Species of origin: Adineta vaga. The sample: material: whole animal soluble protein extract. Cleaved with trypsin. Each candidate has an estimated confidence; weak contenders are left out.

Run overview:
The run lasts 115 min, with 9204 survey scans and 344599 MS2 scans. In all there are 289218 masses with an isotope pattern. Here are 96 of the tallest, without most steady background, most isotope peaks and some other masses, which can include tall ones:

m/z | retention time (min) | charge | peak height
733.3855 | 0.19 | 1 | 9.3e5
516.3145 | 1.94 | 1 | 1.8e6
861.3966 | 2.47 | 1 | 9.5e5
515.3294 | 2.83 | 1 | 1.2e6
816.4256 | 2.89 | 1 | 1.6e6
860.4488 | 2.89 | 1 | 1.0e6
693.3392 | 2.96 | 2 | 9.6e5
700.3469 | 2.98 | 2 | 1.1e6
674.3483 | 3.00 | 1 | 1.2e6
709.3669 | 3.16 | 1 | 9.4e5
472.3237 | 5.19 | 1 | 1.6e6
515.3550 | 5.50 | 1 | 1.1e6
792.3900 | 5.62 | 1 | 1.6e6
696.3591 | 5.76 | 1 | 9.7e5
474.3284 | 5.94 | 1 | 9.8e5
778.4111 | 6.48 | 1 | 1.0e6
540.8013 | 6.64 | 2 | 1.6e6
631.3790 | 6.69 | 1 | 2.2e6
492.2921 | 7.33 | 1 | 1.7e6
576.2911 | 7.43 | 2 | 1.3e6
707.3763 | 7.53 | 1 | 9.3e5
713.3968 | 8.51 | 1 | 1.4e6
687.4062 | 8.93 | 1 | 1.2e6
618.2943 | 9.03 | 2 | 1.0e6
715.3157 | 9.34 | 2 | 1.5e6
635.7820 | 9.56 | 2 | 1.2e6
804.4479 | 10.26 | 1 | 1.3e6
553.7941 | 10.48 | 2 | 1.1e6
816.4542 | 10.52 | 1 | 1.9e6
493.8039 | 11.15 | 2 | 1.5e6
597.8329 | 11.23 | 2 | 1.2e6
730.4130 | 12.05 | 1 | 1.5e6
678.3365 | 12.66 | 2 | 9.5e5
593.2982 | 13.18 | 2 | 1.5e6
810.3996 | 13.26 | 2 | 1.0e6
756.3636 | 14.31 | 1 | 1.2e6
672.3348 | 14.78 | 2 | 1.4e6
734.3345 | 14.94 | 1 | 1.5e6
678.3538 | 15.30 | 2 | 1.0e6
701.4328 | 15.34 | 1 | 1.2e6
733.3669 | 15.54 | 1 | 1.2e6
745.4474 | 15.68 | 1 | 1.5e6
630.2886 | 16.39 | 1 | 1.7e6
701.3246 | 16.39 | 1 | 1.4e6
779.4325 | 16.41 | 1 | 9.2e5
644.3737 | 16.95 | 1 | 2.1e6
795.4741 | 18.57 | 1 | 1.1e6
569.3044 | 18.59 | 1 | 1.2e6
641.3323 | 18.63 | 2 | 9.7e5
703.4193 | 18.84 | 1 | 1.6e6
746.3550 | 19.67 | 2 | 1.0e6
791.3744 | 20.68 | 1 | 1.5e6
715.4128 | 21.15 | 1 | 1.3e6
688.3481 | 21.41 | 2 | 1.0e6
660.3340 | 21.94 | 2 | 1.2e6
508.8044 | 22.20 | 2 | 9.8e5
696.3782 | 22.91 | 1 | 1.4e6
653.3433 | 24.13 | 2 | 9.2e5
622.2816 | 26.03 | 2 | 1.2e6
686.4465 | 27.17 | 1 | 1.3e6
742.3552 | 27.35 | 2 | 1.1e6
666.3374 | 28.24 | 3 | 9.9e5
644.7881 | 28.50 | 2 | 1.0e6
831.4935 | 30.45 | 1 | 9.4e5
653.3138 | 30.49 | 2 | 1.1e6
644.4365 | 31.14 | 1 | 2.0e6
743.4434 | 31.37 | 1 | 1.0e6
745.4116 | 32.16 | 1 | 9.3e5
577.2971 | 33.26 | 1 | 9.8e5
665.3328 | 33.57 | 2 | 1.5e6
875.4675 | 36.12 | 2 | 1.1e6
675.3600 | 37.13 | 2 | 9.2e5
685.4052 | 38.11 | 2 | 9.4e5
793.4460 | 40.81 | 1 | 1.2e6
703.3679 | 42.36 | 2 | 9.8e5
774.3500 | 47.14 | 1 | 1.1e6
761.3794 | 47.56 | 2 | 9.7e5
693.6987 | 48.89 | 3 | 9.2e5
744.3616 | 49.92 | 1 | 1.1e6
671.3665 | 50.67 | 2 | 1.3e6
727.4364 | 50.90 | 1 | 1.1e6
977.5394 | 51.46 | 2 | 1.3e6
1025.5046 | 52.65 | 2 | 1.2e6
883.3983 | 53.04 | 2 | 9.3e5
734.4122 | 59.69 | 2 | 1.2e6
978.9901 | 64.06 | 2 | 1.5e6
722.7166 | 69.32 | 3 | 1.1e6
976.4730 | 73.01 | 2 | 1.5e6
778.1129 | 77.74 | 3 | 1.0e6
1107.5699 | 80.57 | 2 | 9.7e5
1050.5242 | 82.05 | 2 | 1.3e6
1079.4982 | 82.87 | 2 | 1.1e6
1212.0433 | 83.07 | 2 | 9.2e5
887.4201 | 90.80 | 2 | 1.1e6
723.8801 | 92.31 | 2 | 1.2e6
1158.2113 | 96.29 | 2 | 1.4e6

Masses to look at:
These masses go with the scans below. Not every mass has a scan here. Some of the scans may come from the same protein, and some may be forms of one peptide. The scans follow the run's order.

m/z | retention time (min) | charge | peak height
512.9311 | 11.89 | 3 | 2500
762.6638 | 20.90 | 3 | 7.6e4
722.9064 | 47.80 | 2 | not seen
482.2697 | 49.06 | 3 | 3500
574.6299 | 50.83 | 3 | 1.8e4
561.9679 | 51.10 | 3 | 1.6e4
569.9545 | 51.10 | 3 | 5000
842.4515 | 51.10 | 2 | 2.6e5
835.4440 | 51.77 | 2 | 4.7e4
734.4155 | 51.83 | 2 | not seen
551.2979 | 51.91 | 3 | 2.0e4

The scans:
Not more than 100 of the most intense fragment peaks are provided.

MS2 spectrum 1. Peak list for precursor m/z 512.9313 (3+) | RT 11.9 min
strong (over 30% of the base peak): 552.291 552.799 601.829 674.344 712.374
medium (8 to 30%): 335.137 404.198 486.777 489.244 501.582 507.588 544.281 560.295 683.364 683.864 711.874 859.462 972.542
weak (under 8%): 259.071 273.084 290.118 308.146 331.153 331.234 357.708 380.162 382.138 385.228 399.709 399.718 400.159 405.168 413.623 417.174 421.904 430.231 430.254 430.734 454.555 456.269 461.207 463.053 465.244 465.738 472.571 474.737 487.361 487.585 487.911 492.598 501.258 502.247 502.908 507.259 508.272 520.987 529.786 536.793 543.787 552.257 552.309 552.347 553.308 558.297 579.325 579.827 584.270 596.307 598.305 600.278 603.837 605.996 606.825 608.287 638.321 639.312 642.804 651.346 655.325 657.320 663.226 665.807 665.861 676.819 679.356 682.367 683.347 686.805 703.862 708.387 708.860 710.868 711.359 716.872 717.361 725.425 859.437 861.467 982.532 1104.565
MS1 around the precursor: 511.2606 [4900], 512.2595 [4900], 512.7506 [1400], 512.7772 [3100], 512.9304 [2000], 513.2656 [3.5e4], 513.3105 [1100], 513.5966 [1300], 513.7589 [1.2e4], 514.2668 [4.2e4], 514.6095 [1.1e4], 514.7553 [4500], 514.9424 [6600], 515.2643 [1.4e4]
Best hit: NGFVM(+15.99)LK(+57.02)NRPC(+57.02)K (0.90)
Source protein: Eukaryotic translation initiation factor 5A (BJG266_LOCUS18455, A0A815ARL5, Adineta steineri)
Matched peaks:
- 290.118: y2-NH3
- 404.198: y3
- 430.231: y6(2+)
- 456.269: int. K(+57.02)NR
- 486.777: y7(2+)
- 489.244: b8(2+)
- 507.259: p-NH3(3+)
- 558.297: b9-H2O(2+)
- 560.295: y4
- 606.825: b10-H2O(2+)
- 657.320: y5-NH3
- 674.344: y5
- 683.364: y10(2+)
- 711.874: y11(2+)
- 712.374: y11(2+) isotope
- 859.462: y6
- 972.542: y7

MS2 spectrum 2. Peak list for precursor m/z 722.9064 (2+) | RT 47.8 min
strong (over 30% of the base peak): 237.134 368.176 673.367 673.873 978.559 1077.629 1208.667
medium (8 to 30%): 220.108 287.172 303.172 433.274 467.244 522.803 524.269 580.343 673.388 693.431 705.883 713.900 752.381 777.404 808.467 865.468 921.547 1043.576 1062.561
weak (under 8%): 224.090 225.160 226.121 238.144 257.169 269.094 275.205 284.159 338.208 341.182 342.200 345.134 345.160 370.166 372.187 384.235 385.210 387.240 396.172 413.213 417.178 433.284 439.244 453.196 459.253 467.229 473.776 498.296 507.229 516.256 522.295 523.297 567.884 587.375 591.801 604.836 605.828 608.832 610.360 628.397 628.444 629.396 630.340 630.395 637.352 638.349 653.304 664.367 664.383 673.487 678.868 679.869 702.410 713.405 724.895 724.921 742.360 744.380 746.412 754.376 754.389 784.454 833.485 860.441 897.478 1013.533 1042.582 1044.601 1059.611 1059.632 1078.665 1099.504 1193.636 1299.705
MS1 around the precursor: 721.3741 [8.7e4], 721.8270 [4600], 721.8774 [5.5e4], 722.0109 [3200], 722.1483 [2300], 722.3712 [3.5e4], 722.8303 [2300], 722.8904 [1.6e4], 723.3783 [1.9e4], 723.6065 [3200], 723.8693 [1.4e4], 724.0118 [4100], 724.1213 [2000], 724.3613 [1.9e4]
Best hit: VHMVGIDIFTGKK (0.99)
Source protein: Eukaryotic translation initiation factor 5A (BJG266_LOCUS18455, A0A815ARL5, Adineta steineri)
Matched peaks:
- 237.134: b2
- 275.205: y2
- 287.172: int. TGK
- 338.208: y6-H2O(2+)
- 342.200: int. IDI
- 368.176: b3
- 385.210: int. VGID
- 433.274: y4
- 467.244: b4
- 524.269: b5
- 580.343: y5
- 604.836: y11(2+)
- 637.352: b6
- 664.367: y12-H2O(2+)
- 673.367: y12(2+)
- 673.873: y12(2+) isotope
- 693.431: y6
- 713.900: p-H2O(2+)
- 752.381: b7
- 808.467: y7
- 865.468: b8
- 921.547: y8
- 978.559: y9
- 1059.611: y10-H2O
- 1077.629: y10
- 1208.667: y11

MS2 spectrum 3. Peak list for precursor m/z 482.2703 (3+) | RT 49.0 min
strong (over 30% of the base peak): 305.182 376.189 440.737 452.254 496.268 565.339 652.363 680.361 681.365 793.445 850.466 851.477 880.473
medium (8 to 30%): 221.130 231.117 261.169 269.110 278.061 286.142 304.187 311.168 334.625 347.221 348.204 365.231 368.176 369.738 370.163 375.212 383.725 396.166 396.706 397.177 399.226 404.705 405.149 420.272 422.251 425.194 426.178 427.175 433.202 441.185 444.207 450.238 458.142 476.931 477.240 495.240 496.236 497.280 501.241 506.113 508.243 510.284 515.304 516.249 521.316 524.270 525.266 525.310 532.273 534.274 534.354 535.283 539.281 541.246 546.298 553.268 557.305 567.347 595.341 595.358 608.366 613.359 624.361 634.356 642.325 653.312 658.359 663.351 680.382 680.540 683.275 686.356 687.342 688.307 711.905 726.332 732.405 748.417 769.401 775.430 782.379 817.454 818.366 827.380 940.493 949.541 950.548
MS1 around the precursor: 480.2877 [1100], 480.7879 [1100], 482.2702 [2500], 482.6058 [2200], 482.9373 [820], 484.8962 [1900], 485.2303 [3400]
Best hit: KVHMVGIDIFTGK (0.99)
Source protein: Eukaryotic translation initiation factor 5A (BJG266_LOCUS18455, A0A815ARL5, Adineta steineri)
Matched peaks:
- 286.142: int. GID
- 305.182: y3
- 347.221: b3-H2O
- 348.204: b3-NH3
- 365.231: b3
- 368.176: int. VHM
- 376.189: int. DIF
- 399.226: int. GIDI
- 440.737: b8(2+)
- 452.254: y4
- 496.268: b4
- 497.280: b9(2+)
- 532.273: y10-NH3(2+)
- 565.339: y5
- 567.347: a5
- 595.341: b5
- 634.356: b6-H2O
- 652.363: b6
- 680.361: y6
- 748.417: b7-NH3
- 775.430: y7-H2O
- 793.445: y7
- 850.466: y8
- 851.477: y8 isotope
- 880.473: b8
- 949.541: y9

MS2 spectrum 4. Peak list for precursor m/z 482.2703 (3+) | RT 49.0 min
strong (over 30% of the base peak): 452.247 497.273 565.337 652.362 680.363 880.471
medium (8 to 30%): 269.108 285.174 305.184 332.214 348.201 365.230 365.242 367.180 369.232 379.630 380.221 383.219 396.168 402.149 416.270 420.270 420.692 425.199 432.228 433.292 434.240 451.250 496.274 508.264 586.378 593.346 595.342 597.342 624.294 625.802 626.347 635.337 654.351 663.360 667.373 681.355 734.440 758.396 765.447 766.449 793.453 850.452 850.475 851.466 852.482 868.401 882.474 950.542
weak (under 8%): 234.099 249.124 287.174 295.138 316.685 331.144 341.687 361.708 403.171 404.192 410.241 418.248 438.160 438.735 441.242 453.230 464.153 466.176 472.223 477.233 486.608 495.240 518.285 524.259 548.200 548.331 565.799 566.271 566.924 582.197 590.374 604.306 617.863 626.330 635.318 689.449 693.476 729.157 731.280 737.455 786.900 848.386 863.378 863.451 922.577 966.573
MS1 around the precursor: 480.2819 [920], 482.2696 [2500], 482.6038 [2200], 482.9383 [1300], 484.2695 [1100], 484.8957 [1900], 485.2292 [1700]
The same precursor as scan 3 and at about the same time. Recurring here: that scan's b8, b9(2+), y3, y4, y5, y6, y7 and y8.
Best hit: KVHMVGIDIFTGK (0.99)
Source protein: Eukaryotic translation initiation factor 5A (BJG266_LOCUS18455, A0A815ARL5, Adineta steineri)
Matched peaks:
- 287.174: y3-H2O
- 305.184: y3
- 348.201: b3-NH3
- 365.230: b3
- 383.219: b7(2+)
- 425.199: int. HMVG
- 432.228: b8-NH3(2+)
- 434.240: y4-H2O
- 452.247: y4
- 477.233: int. DIFT
- 496.274: b4
- 497.273: b9(2+)
- 565.337: y5
- 595.342: b5
- 635.337: b6-NH3
- 652.362: b6
- 680.363: y6
- 737.455: a7
- 765.447: b7
- 793.453: y7
- 850.475: y8
- 852.482: a8
- 863.451: b8-NH3
- 880.471: b8

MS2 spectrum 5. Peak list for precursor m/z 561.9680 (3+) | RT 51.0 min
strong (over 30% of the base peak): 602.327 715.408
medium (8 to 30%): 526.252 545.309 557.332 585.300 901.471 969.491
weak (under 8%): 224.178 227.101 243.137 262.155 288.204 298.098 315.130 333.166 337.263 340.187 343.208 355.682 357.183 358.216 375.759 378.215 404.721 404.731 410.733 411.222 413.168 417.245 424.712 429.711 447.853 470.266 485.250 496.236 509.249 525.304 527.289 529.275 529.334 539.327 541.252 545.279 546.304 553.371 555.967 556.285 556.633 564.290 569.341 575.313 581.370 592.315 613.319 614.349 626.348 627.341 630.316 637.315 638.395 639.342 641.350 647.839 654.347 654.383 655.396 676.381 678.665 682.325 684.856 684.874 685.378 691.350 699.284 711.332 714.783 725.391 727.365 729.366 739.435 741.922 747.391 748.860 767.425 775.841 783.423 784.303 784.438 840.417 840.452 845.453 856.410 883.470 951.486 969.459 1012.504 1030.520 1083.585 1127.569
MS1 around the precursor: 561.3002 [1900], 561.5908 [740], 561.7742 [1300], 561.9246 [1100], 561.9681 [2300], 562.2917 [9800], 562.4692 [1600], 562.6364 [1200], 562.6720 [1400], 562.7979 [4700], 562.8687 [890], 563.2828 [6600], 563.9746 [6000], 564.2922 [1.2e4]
Best hit: SDLKLPEGELGQEIR (0.99)
Source protein: a variant or close relative of Eukaryotic translation initiation factor 5A (BJG266_LOCUS18455, A0A815ARL5, Adineta steineri)
Matched peaks:
- 243.137: int. EL
- 288.204: y2
- 315.130: int. GQE
- 340.187: int. LPE
- 413.168: int. PEGE
- 417.245: y3
- 485.250: b9(2+)
- 526.252: int. PEGEL
- 527.289: y4-H2O
- 529.334: a5
- 539.327: b5-H2O
- 545.309: y4
- 555.967: p-H2O(3+)
- 557.332: b5
- 564.290: y10(2+)
- 585.300: y5-NH3
- 602.327: y5
- 654.383: b6
- 684.874: y12(2+)
- 685.378: y12(2+) isotope
- 715.408: y6
- 783.423: b7
- 840.452: b8
- 883.470: y8-H2O
- 901.471: y8
- 951.486: b9-H2O
- 969.491: b9
- 1012.504: y9-H2O
- 1030.520: y9
- 1127.569: y10

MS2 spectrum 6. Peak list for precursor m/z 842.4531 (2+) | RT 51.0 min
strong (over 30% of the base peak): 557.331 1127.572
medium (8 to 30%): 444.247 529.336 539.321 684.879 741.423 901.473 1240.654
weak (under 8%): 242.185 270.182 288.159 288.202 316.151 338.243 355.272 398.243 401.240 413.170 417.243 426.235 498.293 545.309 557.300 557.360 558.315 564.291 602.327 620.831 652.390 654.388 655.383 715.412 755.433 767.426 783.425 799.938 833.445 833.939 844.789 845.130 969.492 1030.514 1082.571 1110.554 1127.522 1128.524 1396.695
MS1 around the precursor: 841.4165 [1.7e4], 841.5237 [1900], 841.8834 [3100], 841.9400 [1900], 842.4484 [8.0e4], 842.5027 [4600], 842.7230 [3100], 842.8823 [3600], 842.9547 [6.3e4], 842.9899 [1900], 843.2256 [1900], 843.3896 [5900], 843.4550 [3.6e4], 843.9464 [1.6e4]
The same neutral mass as scan 5, in a different charge state and at about the same time. Shared peaks include scan 5's y4, y5, y6, y8, y9, y10, y10(2+) and y12(2+).
Best hit: SDLKLPEGELGQEIR (0.99)
Source protein: a variant or close relative of Eukaryotic translation initiation factor 5A (BJG266_LOCUS18455, A0A815ARL5, Adineta steineri)
Matched peaks:
- 242.185: int. LK
- 288.159: a3
- 288.202: y2
- 316.151: b3
- 355.272: int. LKL
- 413.170: int. PEGE
- 417.243: y3
- 426.235: b4-H2O
- 444.247: b4
- 529.336: a5
- 539.321: b5-H2O
- 545.309: y4
- 557.331: b5
- 564.291: y10(2+)
- 602.327: y5
- 620.831: y11(2+)
- 654.388: b6
- 684.879: y12(2+)
- 715.412: y6
- 741.423: y13(2+)
- 755.433: a7
- 783.425: b7
- 833.445: p-H2O(2+)
- 833.939: p-NH3(2+)
- 901.473: y8
- 969.492: b9
- 1030.514: y9
- 1082.571: b10
- 1110.554: y10-NH3
- 1127.572: y10
- 1240.654: y11
- 1396.695: b13

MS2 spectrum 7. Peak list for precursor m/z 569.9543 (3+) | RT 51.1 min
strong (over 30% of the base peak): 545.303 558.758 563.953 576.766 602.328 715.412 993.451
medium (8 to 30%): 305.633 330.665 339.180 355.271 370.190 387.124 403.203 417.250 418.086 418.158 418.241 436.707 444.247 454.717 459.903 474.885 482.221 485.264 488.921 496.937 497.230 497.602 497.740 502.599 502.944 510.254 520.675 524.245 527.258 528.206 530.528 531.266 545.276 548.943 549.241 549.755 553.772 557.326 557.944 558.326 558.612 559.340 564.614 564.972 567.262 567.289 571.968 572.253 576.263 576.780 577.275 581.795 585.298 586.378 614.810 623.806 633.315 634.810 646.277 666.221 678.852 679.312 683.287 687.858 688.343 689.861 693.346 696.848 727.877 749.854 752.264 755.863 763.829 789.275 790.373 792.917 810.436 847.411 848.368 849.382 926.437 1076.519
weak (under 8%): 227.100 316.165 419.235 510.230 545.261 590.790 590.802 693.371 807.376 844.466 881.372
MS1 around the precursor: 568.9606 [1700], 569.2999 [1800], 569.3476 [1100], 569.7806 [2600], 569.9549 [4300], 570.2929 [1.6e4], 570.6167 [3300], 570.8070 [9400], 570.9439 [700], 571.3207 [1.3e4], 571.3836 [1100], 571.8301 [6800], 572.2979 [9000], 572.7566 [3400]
Relative to scan 6, this peptide measures about 23.95 Da heavier. Shared peaks include that scan's b4, b5, y3, y4, y5 and y6. Moved by the same mass, divided by the ion's charge: scan 6's b7 to 807.376, b9 to 993.451, y10(2+) to 576.263, y12(2+) to 696.848.
Best hit: SDLKLPEGELGQEIR + an aluminium ion in place of three protons (+23.958 Da) (site open) (0.90)
Source protein: a variant or close relative of Eukaryotic translation initiation factor 5A (BJG266_LOCUS18455, A0A815ARL5, Adineta steineri)
Matched peaks:
- 355.271: int. LKL
- 417.250: y3
- 444.247: b4
- 497.230: b9(2+)
- 545.261: b10-NH3(2+)
- 545.303: y4
- 553.772: b10(2+)
- 557.326: b5
- 563.953: p-H2O(3+)
- 567.262: y10-H2O(2+)
- 576.263: y10(2+)
- 585.298: y5-NH3
- 602.328: y5
- 623.806: y11-H2O(2+)
- 687.858: y12-H2O(2+)
- 688.343: y12-NH3(2+)
- 696.848: y12(2+)
- 715.412: y6
- 807.376: b7
- 844.466: y7
- 993.451: b9

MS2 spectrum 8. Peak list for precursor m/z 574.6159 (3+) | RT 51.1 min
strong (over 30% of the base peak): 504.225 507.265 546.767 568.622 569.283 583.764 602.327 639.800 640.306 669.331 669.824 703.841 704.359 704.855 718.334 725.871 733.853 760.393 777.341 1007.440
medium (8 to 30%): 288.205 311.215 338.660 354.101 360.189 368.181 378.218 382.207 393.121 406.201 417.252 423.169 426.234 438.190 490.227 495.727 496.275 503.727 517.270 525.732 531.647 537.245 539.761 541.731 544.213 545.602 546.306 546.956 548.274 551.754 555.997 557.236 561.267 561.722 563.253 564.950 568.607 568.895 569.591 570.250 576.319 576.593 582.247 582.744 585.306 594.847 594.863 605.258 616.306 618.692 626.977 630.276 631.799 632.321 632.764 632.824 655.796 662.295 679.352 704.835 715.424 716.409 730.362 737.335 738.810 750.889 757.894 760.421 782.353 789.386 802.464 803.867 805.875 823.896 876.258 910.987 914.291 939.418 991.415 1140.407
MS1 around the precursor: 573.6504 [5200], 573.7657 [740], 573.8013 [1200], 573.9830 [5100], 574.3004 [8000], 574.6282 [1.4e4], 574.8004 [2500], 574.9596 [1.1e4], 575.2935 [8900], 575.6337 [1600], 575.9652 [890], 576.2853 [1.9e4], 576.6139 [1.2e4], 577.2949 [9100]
Against scan 6, the neutral mass is about 37.93 Da heavier. Recurring here: that scan's y2, y3, y5 and y6. Shifted by that mass, divided by the ion's charge: that scan's b9 to 1007.440, y8 to 939.418, y11(2+) to 639.800, y12(2+) to 703.841, y13(2+) to 760.393.
Best hit: SDLKLPEGELGQEIR and a calcium ion in place of two protons (+37.947 Da), position not fixed by the fragments (0.90)
Source protein: a variant or close relative of Eukaryotic translation initiation factor 5A (BJG266_LOCUS18455, A0A815ARL5, Adineta steineri)
Matched peaks:
- 288.205: y2
- 417.252: y3
- 426.234: b4-H2O
- 504.225: b9(2+)
- 507.265: y13(3+)
- 525.732: y9-H2O(2+)
- 551.754: b10-H2O(2+)
- 568.607: p-H2O(3+)
- 585.306: y5-NH3
- 602.327: y5
- 639.800: y11(2+)
- 640.306: y11(2+) isotope
- 703.841: y12(2+)
- 715.424: y6
- 760.393: y13(2+)
- 939.418: y8
- 1007.440: b9

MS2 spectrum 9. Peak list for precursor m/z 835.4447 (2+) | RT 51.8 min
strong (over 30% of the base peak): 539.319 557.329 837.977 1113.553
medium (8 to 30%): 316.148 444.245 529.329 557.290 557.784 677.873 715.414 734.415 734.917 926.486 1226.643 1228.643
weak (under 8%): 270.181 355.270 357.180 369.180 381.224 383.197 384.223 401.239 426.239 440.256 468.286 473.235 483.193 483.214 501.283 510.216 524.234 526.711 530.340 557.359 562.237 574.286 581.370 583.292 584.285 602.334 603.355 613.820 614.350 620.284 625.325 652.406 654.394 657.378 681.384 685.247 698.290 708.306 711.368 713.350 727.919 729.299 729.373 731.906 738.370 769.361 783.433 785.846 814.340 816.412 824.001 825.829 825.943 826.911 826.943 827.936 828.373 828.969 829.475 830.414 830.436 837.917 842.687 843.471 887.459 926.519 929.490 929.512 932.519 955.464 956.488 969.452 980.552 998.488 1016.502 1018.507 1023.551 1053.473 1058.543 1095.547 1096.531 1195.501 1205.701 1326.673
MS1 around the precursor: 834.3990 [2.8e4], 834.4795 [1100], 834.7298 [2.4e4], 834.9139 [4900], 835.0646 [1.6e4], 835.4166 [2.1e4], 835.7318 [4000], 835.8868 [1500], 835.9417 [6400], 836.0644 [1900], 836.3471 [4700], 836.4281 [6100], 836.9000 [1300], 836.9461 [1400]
Best hit: SDIKLPEGDLGQEIR (0.99)
Source protein: a variant or close relative of Eukaryotic translation initiation factor 5A (BJG266_LOCUS18455, A0A815ARL5, Adineta steineri)
Matched peaks:
- 316.148: b3
- 355.270: int. IKL
- 426.239: b4-H2O
- 444.245: b4
- 468.286: int. KLPE
- 539.319: b5-H2O
- 557.290: y10(2+)
- 557.329: b5
- 602.334: y5
- 613.820: y11(2+)
- 654.394: b6
- 677.873: y12(2+)
- 715.414: y6
- 734.415: y13(2+)
- 734.917: y13(2+) isotope
- 783.433: b7
- 826.943: p-NH3(2+)
- 830.436: y7
- 887.459: y8
- 955.464: b9
- 998.488: y9-H2O
- 1016.502: y9
- 1095.547: y10-H2O
- 1096.531: y10-NH3
- 1113.553: y10
- 1226.643: y11

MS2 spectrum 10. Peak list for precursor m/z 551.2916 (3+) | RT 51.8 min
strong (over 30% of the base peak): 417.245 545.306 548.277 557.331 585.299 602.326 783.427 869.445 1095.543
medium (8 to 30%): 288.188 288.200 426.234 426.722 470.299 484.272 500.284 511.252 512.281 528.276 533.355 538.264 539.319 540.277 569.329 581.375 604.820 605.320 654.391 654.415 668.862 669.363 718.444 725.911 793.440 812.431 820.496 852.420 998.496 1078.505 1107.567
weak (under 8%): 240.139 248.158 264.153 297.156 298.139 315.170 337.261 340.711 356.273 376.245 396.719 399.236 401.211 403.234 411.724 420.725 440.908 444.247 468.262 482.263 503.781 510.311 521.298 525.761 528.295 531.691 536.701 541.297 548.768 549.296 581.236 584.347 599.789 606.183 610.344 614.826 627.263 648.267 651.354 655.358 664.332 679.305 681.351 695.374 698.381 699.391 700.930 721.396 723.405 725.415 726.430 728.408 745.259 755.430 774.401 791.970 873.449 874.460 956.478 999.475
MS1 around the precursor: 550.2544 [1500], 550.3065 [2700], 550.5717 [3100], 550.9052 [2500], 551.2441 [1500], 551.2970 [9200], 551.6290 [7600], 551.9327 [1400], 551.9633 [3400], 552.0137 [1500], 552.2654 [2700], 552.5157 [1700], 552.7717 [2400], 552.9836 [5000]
Relative to scan 9, the neutral mass is about 18.02 Da lighter. The peaks in common include scan 9's b4, b5, b6, b7 and y5. Shifted by that mass, divided by the ion's charge: scan 9's y7 to 812.431, y8 to 869.445, y9 to 998.496, y10 to 1095.543, y10(2+) to 548.277.
Best hit: SDIKLPEGD(-18.01)LGQEIR (0.90)
Source protein: a variant or close relative of Eukaryotic translation initiation factor 5A (BJG266_LOCUS18455, A0A815ARL5, Adineta steineri)
Matched peaks:
- 264.153: y4-H2O(2+)
- 288.200: y2
- 298.139: b3-H2O
- 399.236: y3-H2O
- 411.724: b8-H2O(2+)
- 417.245: y3
- 420.725: b8(2+)
- 426.234: b4-H2O
- 426.722: y8-NH3(2+)
- 444.247: b4
- 470.299: int. DIKL
- 528.276: y4-NH3
- 539.319: b5-H2O
- 545.306: y4
- 548.277: y10(2+)
- 557.331: b5
- 585.299: y5-NH3
- 602.326: y5
- 604.820: y11(2+)
- 654.391: b6
- 668.862: y12(2+)
- 669.363: y12(2+) isotope
- 698.381: y6-NH3
- 725.415: y13(2+)
- 725.911: y13(2+) isotope
- 755.430: a7
- 774.401: y14-NH3(2+)
- 783.427: b7
- 812.431: y7
- 852.420: y8-NH3
- 869.445: y8
- 998.496: y9
- 1078.505: y10-NH3
- 1095.543: y10
- 1107.567: b11

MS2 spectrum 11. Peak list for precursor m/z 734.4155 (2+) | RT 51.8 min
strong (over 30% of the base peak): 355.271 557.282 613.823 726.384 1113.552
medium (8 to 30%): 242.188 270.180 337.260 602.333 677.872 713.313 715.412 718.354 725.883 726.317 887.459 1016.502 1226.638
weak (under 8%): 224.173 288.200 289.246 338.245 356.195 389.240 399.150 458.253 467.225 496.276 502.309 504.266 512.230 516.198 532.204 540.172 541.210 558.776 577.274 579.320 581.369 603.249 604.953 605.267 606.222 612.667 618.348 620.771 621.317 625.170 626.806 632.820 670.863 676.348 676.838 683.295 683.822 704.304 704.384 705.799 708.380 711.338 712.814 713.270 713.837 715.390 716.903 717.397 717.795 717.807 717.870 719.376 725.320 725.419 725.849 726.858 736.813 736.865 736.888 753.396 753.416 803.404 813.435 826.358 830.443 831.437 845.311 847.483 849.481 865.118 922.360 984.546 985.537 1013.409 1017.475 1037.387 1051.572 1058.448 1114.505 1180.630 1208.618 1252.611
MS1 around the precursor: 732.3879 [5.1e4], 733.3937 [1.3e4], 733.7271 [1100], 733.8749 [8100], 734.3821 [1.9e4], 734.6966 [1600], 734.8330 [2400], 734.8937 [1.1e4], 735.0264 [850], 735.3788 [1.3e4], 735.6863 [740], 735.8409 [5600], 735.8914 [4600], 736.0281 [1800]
Compared with scan 9, the neutral mass is about 202.06 Da lighter. Shared peaks include that scan's y7, y8, y9, y10, y10(2+), y11, y11(2+) and y12(2+). Shifted by that mass: that scan's b4 to 242.188 (b2 here), b5 to 355.271 (b3 here), b7 to 581.369 (b5 here), b9 to 753.416 (b7 here).
Best hit: IKLPEGDLGQEIR (0.99)
Source protein: a variant or close relative of Eukaryotic translation initiation factor 5A (BJG266_LOCUS18455, A0A815ARL5, Adineta steineri)
Matched peaks:
- 224.173: b2-H2O
- 242.188: b2
- 288.200: y2
- 337.260: b3-H2O
- 338.245: b3-NH3
- 355.271: b3
- 399.150: int. PEGD
- 557.282: y10(2+)
- 581.369: b5
- 602.333: y5
- 613.823: y11(2+)
- 677.872: y12(2+)
- 715.412: y6
- 725.419: a7
- 753.416: b7
- 830.443: y7
- 849.481: b8-NH3
- 887.459: y8
- 1016.502: y9
- 1051.572: b10
- 1113.552: y10
- 1180.630: b11
- 1208.618: y11-H2O
- 1226.638: y11

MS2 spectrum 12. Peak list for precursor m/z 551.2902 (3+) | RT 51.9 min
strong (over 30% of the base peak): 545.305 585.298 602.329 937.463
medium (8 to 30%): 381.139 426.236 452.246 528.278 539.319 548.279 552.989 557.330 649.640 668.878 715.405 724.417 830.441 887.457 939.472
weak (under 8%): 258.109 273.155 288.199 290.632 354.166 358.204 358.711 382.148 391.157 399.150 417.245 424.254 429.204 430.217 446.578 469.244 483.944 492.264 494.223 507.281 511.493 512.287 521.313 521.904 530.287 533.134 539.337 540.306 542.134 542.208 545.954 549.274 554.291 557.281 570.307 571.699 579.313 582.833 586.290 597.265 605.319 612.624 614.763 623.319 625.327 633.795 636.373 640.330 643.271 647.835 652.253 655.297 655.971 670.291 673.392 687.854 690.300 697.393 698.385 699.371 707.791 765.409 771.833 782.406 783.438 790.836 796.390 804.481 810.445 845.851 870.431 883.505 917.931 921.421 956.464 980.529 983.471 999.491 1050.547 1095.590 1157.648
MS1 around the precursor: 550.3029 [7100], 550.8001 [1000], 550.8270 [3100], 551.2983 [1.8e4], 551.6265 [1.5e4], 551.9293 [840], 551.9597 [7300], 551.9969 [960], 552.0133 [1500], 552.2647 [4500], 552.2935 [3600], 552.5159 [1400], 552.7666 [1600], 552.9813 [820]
Best hit: S(-18.01)DIKLPEGDLGQEIR (0.35); SD(-18.01)IKLPEGDLGQEIR (0.25); SDIKLPE(-18.01)GDLGQEIR (0.25); none of these (0.15)
Source protein: a variant or close relative of Eukaryotic translation initiation factor 5A (BJG266_LOCUS18455, A0A815ARL5, Adineta steineri)
Matched peaks (best match):
- 258.109: int. QE
- 273.155: y4(2+)
- 288.199: y2
- 358.204: y6(2+)
- 399.150: int. PEGD
- 417.245: y3
- 426.236: b4
- 452.246: y12(3+)
- 469.244: b9(2+)
- 521.313: b5-H2O
- 528.278: y4-NH3
- 539.319: b5
- 545.305: y4
- 548.279: y10-H2O(2+)
- 554.291: b11(2+)
- 557.281: y10(2+)
- 585.298: y5-NH3
- 602.329: y5
- 605.319: y11-NH3(2+)
- 636.373: b6
- 697.393: y6-H2O
- 698.385: y6-NH3
- 715.405: y6
- 765.409: b7
- 830.441: y7
- 870.431: y8-NH3
- 887.457: y8
- 937.463: b9
- 999.491: y9-NH3
- 1050.547: b10

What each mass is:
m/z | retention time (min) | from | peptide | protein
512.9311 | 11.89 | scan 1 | NGFVM(+15.99)LK(+57.02)NRPC(+57.02)K | Eukaryotic translation initiation factor 5A (A0A815ARL5)
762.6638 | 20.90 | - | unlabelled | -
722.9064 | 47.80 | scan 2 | VHMVGIDIFTGKK | Eukaryotic translation initiation factor 5A (A0A815ARL5)
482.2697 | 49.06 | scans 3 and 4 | KVHMVGIDIFTGK | Eukaryotic translation initiation factor 5A (A0A815ARL5)
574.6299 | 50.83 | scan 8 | SDLKLPEGELGQEIR plus a calcium ion in place of two protons (+37.947 Da), site not determined | a variant or close relative of Eukaryotic translation initiation factor 5A (A0A815ARL5)
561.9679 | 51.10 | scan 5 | SDLKLPEGELGQEIR | a variant or close relative of Eukaryotic translation initiation factor 5A (A0A815ARL5)
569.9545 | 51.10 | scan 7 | SDLKLPEGELGQEIR and an aluminium ion in place of three protons (+23.958 Da), position not fixed by the fragments | a variant or close relative of Eukaryotic translation initiation factor 5A (A0A815ARL5)
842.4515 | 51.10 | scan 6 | SDLKLPEGELGQEIR | a variant or close relative of Eukaryotic translation initiation factor 5A (A0A815ARL5)
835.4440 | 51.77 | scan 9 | SDIKLPEGDLGQEIR | a variant or close relative of Eukaryotic translation initiation factor 5A (A0A815ARL5)
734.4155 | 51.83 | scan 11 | IKLPEGDLGQEIR | a variant or close relative of Eukaryotic translation initiation factor 5A (A0A815ARL5)
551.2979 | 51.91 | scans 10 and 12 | SDIKLPEGD(-18.01)LGQEIR | a variant or close relative of Eukaryotic translation initiation factor 5A (A0A815ARL5)

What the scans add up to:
- Scans 1, 2, 3, 4, 5, 6, 7, 8, 9, 10, 11 and 12: 6 peptides of Eukaryotic translation initiation factor 5A (BJG266_LOCUS18455, A0A815ARL5, Adineta steineri) or of its close relatives.